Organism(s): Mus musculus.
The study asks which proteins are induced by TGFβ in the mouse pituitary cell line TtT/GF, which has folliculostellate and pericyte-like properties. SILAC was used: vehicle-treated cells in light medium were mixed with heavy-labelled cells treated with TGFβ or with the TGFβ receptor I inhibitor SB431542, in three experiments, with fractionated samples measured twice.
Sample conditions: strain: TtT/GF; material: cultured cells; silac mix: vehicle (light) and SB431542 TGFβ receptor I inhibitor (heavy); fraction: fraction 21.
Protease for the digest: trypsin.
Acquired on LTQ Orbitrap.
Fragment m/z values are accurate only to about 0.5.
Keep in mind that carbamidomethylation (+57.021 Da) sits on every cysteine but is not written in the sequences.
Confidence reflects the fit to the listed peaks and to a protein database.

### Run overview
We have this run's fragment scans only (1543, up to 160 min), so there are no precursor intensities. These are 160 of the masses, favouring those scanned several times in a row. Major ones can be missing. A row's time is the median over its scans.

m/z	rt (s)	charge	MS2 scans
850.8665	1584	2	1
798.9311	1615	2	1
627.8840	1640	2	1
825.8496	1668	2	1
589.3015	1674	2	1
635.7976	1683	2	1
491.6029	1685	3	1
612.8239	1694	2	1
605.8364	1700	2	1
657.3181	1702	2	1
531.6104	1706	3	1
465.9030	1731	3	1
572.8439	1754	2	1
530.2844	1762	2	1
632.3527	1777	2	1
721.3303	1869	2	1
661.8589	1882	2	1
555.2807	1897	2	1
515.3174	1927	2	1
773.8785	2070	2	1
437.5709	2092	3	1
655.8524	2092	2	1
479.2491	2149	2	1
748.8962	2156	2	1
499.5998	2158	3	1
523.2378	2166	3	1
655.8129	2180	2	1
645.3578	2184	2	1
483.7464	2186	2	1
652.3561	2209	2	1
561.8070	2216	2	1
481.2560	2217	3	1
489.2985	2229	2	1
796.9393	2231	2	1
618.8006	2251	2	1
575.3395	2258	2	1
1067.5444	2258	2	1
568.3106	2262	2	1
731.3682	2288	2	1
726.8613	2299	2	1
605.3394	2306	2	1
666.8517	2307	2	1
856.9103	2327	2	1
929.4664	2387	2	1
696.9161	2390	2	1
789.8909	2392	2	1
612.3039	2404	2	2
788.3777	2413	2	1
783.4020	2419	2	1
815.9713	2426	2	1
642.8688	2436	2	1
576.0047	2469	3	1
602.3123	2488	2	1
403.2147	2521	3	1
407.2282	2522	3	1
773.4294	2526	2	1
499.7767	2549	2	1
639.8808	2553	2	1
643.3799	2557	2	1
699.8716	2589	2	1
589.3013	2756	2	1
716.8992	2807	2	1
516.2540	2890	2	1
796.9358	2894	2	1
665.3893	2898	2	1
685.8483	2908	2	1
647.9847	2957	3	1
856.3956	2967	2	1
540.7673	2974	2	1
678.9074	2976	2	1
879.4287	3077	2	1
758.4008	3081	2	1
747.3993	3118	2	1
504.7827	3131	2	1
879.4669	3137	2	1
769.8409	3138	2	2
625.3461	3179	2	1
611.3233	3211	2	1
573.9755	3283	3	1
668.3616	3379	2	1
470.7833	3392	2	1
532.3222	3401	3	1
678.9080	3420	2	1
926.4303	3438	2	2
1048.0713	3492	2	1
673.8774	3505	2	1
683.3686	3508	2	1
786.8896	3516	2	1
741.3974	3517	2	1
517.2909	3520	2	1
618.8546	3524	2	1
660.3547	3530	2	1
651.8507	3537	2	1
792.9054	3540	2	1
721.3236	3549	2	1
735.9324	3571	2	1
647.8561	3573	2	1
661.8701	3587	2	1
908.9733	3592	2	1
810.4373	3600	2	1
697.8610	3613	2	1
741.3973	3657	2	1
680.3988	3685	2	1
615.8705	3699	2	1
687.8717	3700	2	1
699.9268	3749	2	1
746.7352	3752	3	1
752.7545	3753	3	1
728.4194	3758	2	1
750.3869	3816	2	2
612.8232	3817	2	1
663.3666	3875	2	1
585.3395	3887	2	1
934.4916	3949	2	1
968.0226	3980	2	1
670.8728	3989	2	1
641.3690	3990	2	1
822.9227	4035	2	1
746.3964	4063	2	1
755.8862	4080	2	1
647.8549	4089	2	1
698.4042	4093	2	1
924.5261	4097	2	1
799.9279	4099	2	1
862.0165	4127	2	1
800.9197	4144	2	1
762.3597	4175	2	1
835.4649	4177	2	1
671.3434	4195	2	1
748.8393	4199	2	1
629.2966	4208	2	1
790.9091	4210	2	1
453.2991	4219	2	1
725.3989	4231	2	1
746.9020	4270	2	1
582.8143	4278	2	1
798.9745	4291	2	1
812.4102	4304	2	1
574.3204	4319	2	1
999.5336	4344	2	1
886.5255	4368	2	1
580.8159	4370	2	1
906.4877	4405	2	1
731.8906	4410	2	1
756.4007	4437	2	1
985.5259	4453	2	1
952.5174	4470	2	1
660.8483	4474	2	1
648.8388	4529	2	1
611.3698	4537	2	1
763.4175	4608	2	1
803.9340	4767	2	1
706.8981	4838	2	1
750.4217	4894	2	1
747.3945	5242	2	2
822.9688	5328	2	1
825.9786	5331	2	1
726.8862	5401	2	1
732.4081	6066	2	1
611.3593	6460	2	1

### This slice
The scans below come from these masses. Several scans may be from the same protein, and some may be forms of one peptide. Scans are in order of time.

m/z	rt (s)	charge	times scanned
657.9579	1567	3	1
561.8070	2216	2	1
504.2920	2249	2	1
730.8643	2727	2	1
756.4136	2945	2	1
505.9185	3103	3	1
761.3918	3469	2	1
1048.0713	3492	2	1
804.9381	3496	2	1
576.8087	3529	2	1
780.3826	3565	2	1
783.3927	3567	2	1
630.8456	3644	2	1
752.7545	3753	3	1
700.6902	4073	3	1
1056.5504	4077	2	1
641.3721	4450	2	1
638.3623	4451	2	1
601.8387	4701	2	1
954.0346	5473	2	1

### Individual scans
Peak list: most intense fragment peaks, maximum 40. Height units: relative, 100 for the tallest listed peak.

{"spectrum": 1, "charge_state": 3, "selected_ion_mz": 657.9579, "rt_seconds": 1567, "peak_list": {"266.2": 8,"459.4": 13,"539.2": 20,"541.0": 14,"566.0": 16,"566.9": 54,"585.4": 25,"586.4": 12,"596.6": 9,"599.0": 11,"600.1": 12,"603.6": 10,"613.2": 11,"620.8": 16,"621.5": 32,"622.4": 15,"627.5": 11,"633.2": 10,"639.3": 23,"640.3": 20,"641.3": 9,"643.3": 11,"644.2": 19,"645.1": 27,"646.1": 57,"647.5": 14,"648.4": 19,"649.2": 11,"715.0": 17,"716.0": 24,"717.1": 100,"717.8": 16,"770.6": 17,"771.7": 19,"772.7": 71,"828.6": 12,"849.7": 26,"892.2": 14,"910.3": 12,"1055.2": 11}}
Ions assigned: {"892.2": "y7", "717.1": "y12²⁺", "566.9": "y14³⁺ +HQ", "600.1": "y15³⁺ +V", "539.2": "b5", "459.4": "b9²⁺", "541.0": "b10²⁺ +Y", "620.8": "b11²⁺ +C", "910.3": "b16²⁺"}
Putative peptide: SSVHQPGSHYCQGCAYK(+6)
Assignment confidence: very high
Protein: Cysteine-rich PDZ-binding protein (Cript, O70333)

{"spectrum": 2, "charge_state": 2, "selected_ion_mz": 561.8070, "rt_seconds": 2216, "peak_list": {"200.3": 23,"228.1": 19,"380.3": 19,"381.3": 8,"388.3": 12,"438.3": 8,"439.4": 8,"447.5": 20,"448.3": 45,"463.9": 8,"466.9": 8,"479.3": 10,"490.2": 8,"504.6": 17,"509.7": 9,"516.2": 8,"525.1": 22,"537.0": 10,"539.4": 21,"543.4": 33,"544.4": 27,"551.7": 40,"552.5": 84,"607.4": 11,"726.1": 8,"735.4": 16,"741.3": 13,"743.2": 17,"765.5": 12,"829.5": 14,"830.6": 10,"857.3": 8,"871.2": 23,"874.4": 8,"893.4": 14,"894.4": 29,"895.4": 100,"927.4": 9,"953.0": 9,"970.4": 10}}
Ions assigned: {"380.3": "y3 +NIK(+6)", "479.3": "y4 +V", "607.4": "y5 +Q", "735.4": "y6 +Q", "895.4": "y7 +C", "448.3": "y7²⁺", "228.1": "b2 +NI", "388.3": "b3 +C", "516.2": "b4 +Q", "743.2": "b6 +QV", "857.3": "b7 +N", "970.4": "b8 +I", "200.3": "a2", "552.5": "parent-H2O²⁺"}
Putative peptide: NICQQVNIK(+6)
Assignment confidence: very high
Protein: Eukaryotic translation initiation factor 3 subunit A (Eif3a, P23116)

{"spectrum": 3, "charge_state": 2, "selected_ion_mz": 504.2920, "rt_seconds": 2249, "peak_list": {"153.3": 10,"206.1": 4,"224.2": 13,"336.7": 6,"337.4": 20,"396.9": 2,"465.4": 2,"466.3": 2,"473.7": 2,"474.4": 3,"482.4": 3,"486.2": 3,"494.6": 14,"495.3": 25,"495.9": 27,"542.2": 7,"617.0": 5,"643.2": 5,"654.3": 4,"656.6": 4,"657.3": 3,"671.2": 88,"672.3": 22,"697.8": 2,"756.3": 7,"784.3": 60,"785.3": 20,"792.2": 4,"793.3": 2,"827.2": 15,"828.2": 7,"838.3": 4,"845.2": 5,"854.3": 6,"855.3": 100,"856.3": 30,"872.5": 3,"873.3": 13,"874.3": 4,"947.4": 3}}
Ions assigned: {"224.2": "y2 +AK(+6)", "337.4": "y3 +L", "466.3": "y4 +E", "542.2": "b4", "671.2": "b5 +E", "784.3": "b6 +L", "855.3": "b7 +A", "206.1": "y2-H2O", "654.3": "b5-NH3", "838.3": "b7-NH3", "643.2": "a5", "756.3": "a6", "827.2": "y7-H2O or a7", "495.3": "parent-H2O²⁺", "672.3": "b5 13C", "785.3": "b6 13C", "856.3": "b7 13C"}
Putative peptide: R(+6)FTMELAK(+6)
Assignment confidence: very high
Protein: Glutamate dehydrogenase 1, mitochondrial (Glud1, P26443)

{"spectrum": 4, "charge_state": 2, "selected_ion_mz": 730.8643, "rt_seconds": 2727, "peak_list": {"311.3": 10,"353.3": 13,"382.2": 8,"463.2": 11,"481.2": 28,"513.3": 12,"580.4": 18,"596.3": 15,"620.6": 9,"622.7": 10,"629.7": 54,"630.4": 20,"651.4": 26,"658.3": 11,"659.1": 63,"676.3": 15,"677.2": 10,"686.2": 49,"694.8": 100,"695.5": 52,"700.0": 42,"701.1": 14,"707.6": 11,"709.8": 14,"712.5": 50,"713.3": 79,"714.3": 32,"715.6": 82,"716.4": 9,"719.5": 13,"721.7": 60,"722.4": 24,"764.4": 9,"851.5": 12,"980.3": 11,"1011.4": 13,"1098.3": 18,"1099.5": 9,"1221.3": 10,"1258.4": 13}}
Ions assigned: {"353.3": "y3 +LSK(+6)", "481.2": "y4 +Q", "580.4": "y5 +V", "651.4": "y6 +A", "764.4": "y7 +L", "851.5": "y8 +S", "1011.4": "y9 +C", "1098.3": "y10 +S", "1258.4": "y11 +C", "629.7": "y11²⁺", "980.3": "b9", "1221.3": "b11 +QL", "463.2": "y4-H2O", "721.7": "parent-H2O²⁺", "1099.5": "y10 13C"}
Putative peptide: TTCSCSLAVQLSK(+6)
Assignment confidence: very high
Protein: ATPase GET3 (Get3, O54984)

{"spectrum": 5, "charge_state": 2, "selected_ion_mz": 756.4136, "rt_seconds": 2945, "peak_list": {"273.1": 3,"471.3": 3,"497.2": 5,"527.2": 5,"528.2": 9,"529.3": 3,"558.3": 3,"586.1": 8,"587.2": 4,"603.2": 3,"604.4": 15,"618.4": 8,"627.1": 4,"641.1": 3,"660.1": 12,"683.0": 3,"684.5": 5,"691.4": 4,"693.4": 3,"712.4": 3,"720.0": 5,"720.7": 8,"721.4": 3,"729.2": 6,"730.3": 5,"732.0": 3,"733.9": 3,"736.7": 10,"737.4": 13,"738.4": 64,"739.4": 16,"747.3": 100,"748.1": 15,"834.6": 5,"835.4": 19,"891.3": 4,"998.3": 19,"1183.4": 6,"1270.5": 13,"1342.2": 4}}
Ions assigned: {"604.4": "y5", "691.4": "y6 +S", "835.4": "y8 +SG", "998.3": "y9 +Y", "1183.4": "y11 +GQ", "1270.5": "y12 +S", "586.1": "y5-H2O", "497.2": "b5-NH3", "660.1": "b6-NH3", "891.3": "b9-NH3", "747.3": "parent-H2O²⁺"}
Putative peptide: QISGQYSGSPQLLK(+6)
Assignment confidence: very high
Protein: Dedicator of cytokinesis protein 7 (Dock7, Q8R1A4)

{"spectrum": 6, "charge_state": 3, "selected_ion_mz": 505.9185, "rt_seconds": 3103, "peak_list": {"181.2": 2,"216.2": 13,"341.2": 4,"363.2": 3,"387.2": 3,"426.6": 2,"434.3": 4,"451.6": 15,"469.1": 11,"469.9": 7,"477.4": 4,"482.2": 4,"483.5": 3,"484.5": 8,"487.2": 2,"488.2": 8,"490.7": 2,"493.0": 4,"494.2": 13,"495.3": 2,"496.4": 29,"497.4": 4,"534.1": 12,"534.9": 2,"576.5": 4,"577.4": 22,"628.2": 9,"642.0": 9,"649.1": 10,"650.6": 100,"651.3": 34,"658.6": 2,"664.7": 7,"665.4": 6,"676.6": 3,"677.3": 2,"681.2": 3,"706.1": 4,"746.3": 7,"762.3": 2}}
Ions assigned: {"387.2": "y3 +PHK(+6)", "681.2": "y5 +MY", "341.2": "y5²⁺", "477.4": "y8²⁺ +TNG", "534.1": "y9²⁺ +L", "577.4": "y10²⁺ +S", "650.6": "y11²⁺ +F", "216.2": "b2 +SQ", "363.2": "b3 +F", "642.0": "y11-H2O²⁺"}
Putative peptide: SQFSLTNGMYPHK(+6)
Assignment confidence: very high
Protein: Large ribosomal subunit protein eL6 (Rpl6, P47911)

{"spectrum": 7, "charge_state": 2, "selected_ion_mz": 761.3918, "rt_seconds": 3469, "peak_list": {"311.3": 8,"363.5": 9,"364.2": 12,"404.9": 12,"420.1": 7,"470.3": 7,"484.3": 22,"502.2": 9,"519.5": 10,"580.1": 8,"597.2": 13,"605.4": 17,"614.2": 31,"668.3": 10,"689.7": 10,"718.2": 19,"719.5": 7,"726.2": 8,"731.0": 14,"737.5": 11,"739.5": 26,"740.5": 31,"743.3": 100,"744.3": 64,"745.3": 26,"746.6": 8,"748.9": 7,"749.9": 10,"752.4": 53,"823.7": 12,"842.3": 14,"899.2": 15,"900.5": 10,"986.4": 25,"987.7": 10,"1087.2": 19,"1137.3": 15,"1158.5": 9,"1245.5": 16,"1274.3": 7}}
Ions assigned: {"420.1": "y4", "580.1": "y5 +C", "743.3": "y6 +Y", "842.3": "y7 +V", "899.2": "y8 +G", "986.4": "y9 +S", "1087.2": "y10 +T", "1158.5": "y11 +A", "1245.5": "y12 +S", "364.2": "b3 +YLS", "726.2": "y6-NH3", "614.2": "y12-H2O²⁺", "752.4": "parent-H2O²⁺"}
Putative peptide: YLSATSGVYCGPLK(+6)
Assignment confidence: very high
Protein: ATP-dependent RNA helicase SUPV3L1, mitochondrial (Supv3l1, Q80YD1)

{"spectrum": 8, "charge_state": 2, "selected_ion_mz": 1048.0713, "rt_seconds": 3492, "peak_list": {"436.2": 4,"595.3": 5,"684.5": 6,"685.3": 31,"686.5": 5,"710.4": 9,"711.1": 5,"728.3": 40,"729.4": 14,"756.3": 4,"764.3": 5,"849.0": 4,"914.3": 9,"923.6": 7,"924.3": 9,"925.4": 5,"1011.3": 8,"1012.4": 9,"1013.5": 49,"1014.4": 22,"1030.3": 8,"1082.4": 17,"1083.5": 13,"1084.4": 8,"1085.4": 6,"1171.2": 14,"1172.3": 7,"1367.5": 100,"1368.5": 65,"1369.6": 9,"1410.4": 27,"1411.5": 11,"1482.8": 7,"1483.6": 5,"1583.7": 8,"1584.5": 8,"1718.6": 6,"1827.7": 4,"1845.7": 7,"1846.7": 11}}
Ions assigned: {"685.3": "y6", "756.3": "y7 +A", "1013.5": "y9 +PC", "1171.2": "y11 +SA", "1367.5": "y13 +PV", "684.5": "y13²⁺", "1583.7": "y15 +TD", "849.0": "y16²⁺ +I", "728.3": "b6", "924.3": "b8 +PV", "1011.3": "b9 +S", "1082.4": "b10 +A", "1410.4": "b13 +PCA", "1845.7": "b17", "595.3": "b5-H2O", "710.4": "b6-H2O", "711.1": "b6-NH3", "1827.7": "b17-H2O", "914.3": "b17-H2O²⁺", "729.4": "b6 13C", "925.4": "b8 13C", "1014.4": "y9 13C", "1083.5": "b10 13C", "1172.3": "y11 13C", "1368.5": "y13 13C", "1411.5": "b13 13C", "1584.5": "y15 13C"}
Putative peptide: K(+6)TYITDPVSAPCAPPLQPK(+6)
Assignment confidence: very high
Protein: Lipoma-preferred partner homolog (Lpp, Q8BFW7)

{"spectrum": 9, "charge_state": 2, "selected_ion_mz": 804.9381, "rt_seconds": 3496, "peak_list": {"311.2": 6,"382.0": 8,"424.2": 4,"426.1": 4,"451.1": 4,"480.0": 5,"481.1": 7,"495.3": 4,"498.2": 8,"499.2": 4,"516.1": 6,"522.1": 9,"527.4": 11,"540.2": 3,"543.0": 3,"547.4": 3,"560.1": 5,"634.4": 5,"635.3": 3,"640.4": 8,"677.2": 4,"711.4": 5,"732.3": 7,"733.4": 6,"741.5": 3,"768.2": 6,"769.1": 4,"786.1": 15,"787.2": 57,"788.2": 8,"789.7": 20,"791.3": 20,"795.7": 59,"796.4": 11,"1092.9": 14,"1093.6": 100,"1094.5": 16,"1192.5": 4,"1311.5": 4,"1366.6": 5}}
Ions assigned: {"426.1": "y4", "527.4": "y5 +T", "640.4": "y6 +L", "711.4": "y7 +A", "1093.6": "y11", "547.4": "y11²⁺", "1192.5": "y12 +V", "1366.6": "y14 +SS", "516.1": "b5", "498.2": "b5-H2O", "795.7": "parent-H2O²⁺", "1094.5": "y11 13C"}
Putative peptide: QNSSVPTALALTSASR(+6)
Assignment confidence: very high
Protein: Centrosomal protein of 170 kDa (Cep170, Q6A065)

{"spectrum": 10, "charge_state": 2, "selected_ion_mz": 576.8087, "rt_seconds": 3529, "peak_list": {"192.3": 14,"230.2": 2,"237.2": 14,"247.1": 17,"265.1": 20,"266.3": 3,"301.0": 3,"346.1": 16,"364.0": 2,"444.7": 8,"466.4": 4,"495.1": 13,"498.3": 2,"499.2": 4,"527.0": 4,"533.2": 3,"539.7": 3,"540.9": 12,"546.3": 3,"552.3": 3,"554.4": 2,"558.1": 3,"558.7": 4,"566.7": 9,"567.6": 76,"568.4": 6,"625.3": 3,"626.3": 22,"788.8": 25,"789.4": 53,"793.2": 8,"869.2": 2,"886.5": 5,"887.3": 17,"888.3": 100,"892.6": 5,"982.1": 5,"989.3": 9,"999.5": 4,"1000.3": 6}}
Ions assigned: {"626.3": "y5", "789.4": "y6 +Y", "888.3": "y7 +V", "444.7": "y7²⁺", "989.3": "y8 +T", "495.1": "y8²⁺", "265.1": "b2 +YT", "364.0": "b3 +V", "527.0": "b4 +Y", "887.3": "b7 +CSL", "1000.3": "b8 +I", "247.1": "b2-H2O", "346.1": "b3-H2O", "869.2": "b7-H2O", "237.2": "a2", "499.2": "a4", "567.6": "parent-H2O²⁺"}
Putative peptide: YTVYCSLIK(+6)
Assignment confidence: very high
Protein: Eukaryotic translation initiation factor 3 subunit M (Eif3m, Q99JX4)

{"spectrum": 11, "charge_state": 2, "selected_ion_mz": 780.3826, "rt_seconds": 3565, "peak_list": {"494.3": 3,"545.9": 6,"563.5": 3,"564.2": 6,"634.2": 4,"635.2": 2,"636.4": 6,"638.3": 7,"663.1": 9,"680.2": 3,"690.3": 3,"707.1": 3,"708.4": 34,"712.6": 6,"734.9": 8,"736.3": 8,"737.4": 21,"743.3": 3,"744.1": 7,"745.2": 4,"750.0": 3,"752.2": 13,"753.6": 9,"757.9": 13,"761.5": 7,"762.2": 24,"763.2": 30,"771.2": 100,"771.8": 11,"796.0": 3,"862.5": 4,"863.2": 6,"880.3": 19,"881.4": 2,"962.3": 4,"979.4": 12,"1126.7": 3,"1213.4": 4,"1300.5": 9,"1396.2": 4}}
Ions assigned: {"494.3": "y4", "638.3": "y6 +GS", "752.2": "y7 +N", "880.3": "y8 +Q", "1213.4": "y11 +SFV", "1300.5": "y12 +S", "680.2": "b6", "863.2": "y8-NH3", "663.1": "b6-NH3", "979.4": "y9 or b9", "771.2": "parent-H2O²⁺", "881.4": "y8 13C"}
Putative peptide: QMSSFVQNGSTFVK
Assignment confidence: very high
Protein: Glycogen debranching enzyme (Agl, F8VPN4)

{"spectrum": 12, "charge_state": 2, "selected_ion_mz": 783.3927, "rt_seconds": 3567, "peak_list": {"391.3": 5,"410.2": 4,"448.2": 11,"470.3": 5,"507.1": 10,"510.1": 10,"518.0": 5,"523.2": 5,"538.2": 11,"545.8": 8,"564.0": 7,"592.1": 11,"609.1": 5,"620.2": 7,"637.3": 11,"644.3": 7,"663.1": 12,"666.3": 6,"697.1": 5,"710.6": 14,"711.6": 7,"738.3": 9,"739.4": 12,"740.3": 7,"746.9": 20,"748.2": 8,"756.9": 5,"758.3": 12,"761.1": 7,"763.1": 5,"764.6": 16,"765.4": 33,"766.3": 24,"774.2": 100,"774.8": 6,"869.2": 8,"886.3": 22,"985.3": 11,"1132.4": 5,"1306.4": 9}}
Against scan 11, the neutral mass is about 6.02 Da heavier. Shifted by that mass: scan 11's y6 to 644.3, y7 to 758.3, y8 to 886.3, y12 to 1306.4.
Ions assigned: {"644.3": "y6", "758.3": "y7 +N", "886.3": "y8 +Q", "985.3": "y9 +V", "1132.4": "y10 +F", "1306.4": "y12 +SS", "869.2": "y8-NH3", "564.0": "b5-NH3", "663.1": "b6-NH3", "774.2": "parent-H2O²⁺"}
Putative peptide: QMSSFVQNGSTFVK(+6)
Assignment confidence: high
Protein: Glycogen debranching enzyme (Agl, F8VPN4)

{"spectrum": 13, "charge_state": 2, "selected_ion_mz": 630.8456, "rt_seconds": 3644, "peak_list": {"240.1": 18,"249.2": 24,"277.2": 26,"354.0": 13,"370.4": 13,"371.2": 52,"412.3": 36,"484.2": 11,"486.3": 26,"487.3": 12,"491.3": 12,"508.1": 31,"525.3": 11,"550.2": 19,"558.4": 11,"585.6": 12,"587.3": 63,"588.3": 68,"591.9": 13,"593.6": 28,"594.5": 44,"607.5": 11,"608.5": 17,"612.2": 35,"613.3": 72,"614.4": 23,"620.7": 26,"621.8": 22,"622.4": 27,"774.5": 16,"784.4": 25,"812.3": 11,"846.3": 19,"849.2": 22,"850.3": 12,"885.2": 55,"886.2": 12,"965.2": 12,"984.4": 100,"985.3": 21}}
Ions assigned: {"412.3": "y3 +MQK(+6)", "525.3": "y4 +I", "784.4": "y6 +CV", "885.2": "y7 +T", "984.4": "y8 +V", "277.2": "b2 +YI", "249.2": "a2", "886.2": "y7 13C", "985.3": "y8 13C"}
Putative peptide: YIVTCVIMQK(+6)
Assignment confidence: very high
Protein: Dynein light chain Tctex-type 1 (Dynlt1, P51807)

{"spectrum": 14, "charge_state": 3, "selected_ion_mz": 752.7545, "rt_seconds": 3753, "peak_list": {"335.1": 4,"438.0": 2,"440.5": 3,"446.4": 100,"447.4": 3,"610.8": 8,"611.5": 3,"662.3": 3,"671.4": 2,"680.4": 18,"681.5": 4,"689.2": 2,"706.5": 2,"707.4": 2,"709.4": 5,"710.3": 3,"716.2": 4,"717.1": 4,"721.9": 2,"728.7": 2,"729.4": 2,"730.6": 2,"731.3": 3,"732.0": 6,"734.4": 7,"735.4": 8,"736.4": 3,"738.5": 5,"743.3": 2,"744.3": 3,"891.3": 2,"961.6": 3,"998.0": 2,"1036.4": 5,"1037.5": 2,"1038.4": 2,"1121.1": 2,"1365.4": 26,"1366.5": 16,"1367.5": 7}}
Ions assigned: {"335.1": "y3 +PGR(+6)", "610.8": "y11²⁺", "662.3": "b6", "1036.4": "b9 +R(+6)PD", "1365.4": "b12 +TLD", "732.0": "b13²⁺ +P", "961.6": "b17²⁺", "706.5": "y6-NH3", "446.4": "y8²⁺ or y12³⁺", "1037.5": "b9 13C", "1366.5": "b12 13C"}
Putative peptide: MIMATNR(+6)PDTLDPALLR(+6)PGR(+6)
Assignment confidence: high
Protein: 26S proteasome regulatory subunit 10B (Psmc6, P62334)

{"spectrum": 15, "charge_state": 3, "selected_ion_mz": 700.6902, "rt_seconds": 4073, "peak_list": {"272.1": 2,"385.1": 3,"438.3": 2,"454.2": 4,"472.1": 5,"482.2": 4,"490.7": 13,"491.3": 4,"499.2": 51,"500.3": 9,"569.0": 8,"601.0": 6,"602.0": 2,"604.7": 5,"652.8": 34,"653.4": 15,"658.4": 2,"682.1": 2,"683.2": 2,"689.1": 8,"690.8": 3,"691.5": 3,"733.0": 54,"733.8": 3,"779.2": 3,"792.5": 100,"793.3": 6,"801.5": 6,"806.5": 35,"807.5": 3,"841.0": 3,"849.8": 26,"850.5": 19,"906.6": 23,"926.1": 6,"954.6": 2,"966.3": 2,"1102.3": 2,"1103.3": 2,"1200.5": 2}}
Ions assigned: {"499.2": "y4", "490.7": "y8²⁺", "569.0": "y10²⁺ +GV", "652.8": "y12²⁺ +PA", "733.0": "y13²⁺ +C", "806.5": "y14²⁺ +F", "906.6": "y16²⁺ +LS", "801.5": "b14²⁺", "272.1": "b2-NH3", "472.1": "b4-NH3", "792.5": "b14-H2O²⁺", "849.8": "b15²⁺ or y15²⁺", "500.3": "y4 13C"}
Putative peptide: QCLSFCPAGVPIRDPNIR
Assignment confidence: very high
Protein: Lymphocyte antigen 6C1 (Ly6c1, P0CW02)

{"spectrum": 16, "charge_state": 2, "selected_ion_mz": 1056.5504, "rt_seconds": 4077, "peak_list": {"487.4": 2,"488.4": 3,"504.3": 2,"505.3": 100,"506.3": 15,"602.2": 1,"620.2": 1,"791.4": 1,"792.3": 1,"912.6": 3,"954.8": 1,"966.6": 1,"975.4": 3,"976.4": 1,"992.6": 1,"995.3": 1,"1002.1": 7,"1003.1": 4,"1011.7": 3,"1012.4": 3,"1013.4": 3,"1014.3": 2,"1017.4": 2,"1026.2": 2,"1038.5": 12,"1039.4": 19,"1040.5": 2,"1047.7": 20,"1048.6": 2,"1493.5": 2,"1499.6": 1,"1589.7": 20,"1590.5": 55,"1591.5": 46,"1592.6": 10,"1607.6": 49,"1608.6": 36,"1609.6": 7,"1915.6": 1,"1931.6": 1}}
Ions assigned: {"505.3": "y4", "992.6": "y8", "912.6": "y16²⁺", "1607.6": "b14", "487.4": "y4-H2O", "488.4": "y4-NH3", "1589.7": "b14-H2O", "1047.7": "parent-H2O²⁺", "506.3": "y4 13C", "1608.6": "b14 13C"}
Putative peptide: QCLSFCPAGVPIR(+6)DPNIR(+6)
Assignment confidence: high
Protein: Lymphocyte antigen 6C1 (Ly6c1, P0CW02)

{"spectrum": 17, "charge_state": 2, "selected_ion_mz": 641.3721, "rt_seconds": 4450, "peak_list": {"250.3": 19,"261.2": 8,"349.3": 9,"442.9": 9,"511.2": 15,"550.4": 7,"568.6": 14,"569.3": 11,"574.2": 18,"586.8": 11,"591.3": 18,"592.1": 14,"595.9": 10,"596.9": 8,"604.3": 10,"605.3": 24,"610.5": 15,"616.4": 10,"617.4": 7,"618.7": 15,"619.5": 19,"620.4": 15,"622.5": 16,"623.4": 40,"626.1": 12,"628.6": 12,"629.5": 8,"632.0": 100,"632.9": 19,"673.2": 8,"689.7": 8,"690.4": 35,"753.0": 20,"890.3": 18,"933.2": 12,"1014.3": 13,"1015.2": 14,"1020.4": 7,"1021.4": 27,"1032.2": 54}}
Ions assigned: {"349.3": "y3 +VPK(+6)", "591.3": "y5 +NQ", "690.4": "y6 +V", "890.3": "y8 +SL", "1021.4": "y9 +M", "511.2": "y9²⁺", "933.2": "b8", "1032.2": "b9 +V", "1014.3": "b9-H2O", "1015.2": "b9-NH3", "574.2": "b5-H2O or y5-NH3", "632.0": "parent-H2O²⁺"}
Putative peptide: FLMSLVNQVPK(+6)
Assignment confidence: very high
Protein: Eukaryotic translation initiation factor 3 subunit F (Eif3f, Q9DCH4)

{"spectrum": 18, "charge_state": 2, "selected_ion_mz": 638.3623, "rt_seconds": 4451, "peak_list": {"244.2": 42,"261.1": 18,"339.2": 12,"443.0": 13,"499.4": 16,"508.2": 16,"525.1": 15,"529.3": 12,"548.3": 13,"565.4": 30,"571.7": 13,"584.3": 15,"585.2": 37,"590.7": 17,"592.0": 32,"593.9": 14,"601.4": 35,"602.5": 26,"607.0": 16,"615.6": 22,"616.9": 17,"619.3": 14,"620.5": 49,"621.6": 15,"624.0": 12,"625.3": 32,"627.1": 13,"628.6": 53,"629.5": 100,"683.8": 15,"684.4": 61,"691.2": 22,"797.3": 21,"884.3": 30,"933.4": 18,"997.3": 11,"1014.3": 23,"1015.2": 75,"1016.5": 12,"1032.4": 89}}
Against scan 17, this peptide measures about 6.02 Da lighter. Shared peaks include scan 17's b8 and b9. Shifted by that mass, divided by the ion's charge: that scan's y5 to 585.2, y6 to 684.4, y8 to 884.3, y9 to 1015.2, y9²⁺ to 508.2.
Ions assigned: {"244.2": "y2 +PK", "585.2": "y5 +NQV", "684.4": "y6 +V", "797.3": "y7 +L", "884.3": "y8 +S", "1015.2": "y9 +M", "508.2": "y9²⁺", "261.1": "b2 +FL", "592.0": "b5 +MSL", "691.2": "b6 +V", "933.4": "b8 +NQ", "1032.4": "b9 +V", "997.3": "y9-H2O", "1014.3": "b9-H2O", "629.5": "parent-H2O²⁺"}
Putative peptide: FLMSLVNQVPK
Assignment confidence: very high
Protein: Eukaryotic translation initiation factor 3 subunit F (Eif3f, Q9DCH4)

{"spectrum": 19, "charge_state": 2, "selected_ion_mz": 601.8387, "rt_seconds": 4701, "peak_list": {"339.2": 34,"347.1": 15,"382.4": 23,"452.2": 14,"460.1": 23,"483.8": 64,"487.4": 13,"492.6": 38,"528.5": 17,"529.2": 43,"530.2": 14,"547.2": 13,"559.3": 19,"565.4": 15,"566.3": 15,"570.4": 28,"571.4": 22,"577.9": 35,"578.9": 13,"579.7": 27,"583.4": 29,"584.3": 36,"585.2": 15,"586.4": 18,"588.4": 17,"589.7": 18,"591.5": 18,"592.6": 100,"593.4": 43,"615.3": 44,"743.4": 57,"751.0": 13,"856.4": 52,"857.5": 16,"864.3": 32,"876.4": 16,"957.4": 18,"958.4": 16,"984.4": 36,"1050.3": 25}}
Ions assigned: {"339.2": "y2 +WK(+6)", "452.2": "y3 +L", "615.3": "y4 +Y", "743.4": "y5 +Q", "856.4": "y6 +L", "984.4": "y7 +Q", "492.6": "y7²⁺", "528.5": "y8²⁺ +A", "347.1": "b3 +FAQ", "460.1": "b4 +L", "864.3": "b7 +QYL", "1050.3": "b8 +W", "592.6": "parent-H2O²⁺", "857.5": "y6 13C"}
Putative peptide: FAQLQYLWK(+6)
Assignment confidence: very high
Protein: Solute carrier family 66 member 3 (Slc66a3, Q8C6U2)

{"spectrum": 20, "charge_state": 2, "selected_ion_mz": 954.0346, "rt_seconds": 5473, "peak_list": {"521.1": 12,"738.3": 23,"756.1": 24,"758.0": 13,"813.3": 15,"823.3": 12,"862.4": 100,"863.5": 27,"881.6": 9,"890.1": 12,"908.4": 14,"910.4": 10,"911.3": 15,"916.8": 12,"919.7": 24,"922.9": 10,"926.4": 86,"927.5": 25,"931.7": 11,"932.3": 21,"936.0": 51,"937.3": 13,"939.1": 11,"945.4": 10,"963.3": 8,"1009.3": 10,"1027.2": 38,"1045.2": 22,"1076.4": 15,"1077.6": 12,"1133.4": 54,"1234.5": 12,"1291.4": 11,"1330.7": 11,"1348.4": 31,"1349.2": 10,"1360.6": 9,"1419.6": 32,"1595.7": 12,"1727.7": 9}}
Ions assigned: {"521.1": "y4", "862.4": "y7 +PML", "963.3": "y8 +T", "1076.4": "y9 +I", "1133.4": "y10 +G", "1234.5": "y11 +T", "1291.4": "y12 +G", "1348.4": "y13 +G", "1419.6": "y14 +A", "910.4": "y18²⁺", "1045.2": "b12", "823.3": "y16-H2O²⁺", "756.1": "b9-H2O", "813.3": "b10-H2O", "926.4": "b11-H2O", "1027.2": "b12-H2O", "1595.7": "b17-H2O", "863.5": "y7 13C", "927.5": "b11-H2O 13C"}
Putative peptide: SVGMIAGGTGITPMLQVIR(+6)
Assignment confidence: very high
Protein: NADH-cytochrome b5 reductase 3 (Cyb5r3, Q9DCN2)

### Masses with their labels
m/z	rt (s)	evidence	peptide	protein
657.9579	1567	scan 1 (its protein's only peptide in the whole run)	SSVHQPGSHYCQGCAYK(+6)	Cript (rests on one peptide)
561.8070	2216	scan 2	NICQQVNIK(+6)	Eif3a
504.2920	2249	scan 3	R(+6)FTMELAK(+6)	Glud1
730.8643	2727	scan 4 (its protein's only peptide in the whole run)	TTCSCSLAVQLSK(+6)	Get3 (rests on one peptide)
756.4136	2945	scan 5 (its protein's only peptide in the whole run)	QISGQYSGSPQLLK(+6)	Dock7 (rests on one peptide)
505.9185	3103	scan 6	SQFSLTNGMYPHK(+6)	Rpl6
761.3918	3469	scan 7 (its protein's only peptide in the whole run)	YLSATSGVYCGPLK(+6)	Supv3l1 (rests on one peptide)
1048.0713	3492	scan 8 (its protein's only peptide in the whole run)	K(+6)TYITDPVSAPCAPPLQPK(+6)	Lpp (rests on one peptide)
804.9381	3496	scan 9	QNSSVPTALALTSASR(+6)	Cep170
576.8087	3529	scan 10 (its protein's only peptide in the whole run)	YTVYCSLIK(+6)	Eif3m (rests on one peptide)
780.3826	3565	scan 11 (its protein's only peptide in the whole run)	QMSSFVQNGSTFVK	Agl (rests on one peptide)
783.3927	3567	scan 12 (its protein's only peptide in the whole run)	QMSSFVQNGSTFVK(+6)	Agl (rests on one peptide)
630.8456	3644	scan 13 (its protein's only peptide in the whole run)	YIVTCVIMQK(+6)	Dynlt1 (rests on one peptide)
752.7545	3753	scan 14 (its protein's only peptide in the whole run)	MIMATNR(+6)PDTLDPALLR(+6)PGR(+6)	Psmc6 (rests on one peptide)
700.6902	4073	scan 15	QCLSFCPAGVPIRDPNIR	Ly6c1
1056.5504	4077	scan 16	QCLSFCPAGVPIR(+6)DPNIR(+6)	Ly6c1
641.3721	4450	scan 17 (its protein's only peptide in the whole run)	FLMSLVNQVPK(+6)	Eif3f (rests on one peptide)
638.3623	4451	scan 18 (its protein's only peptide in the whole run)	FLMSLVNQVPK	Eif3f (rests on one peptide)
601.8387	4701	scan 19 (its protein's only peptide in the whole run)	FAQLQYLWK(+6)	Slc66a3 (rests on one peptide)
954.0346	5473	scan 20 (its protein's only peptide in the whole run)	SVGMIAGGTGITPMLQVIR(+6)	Cyb5r3 (rests on one peptide)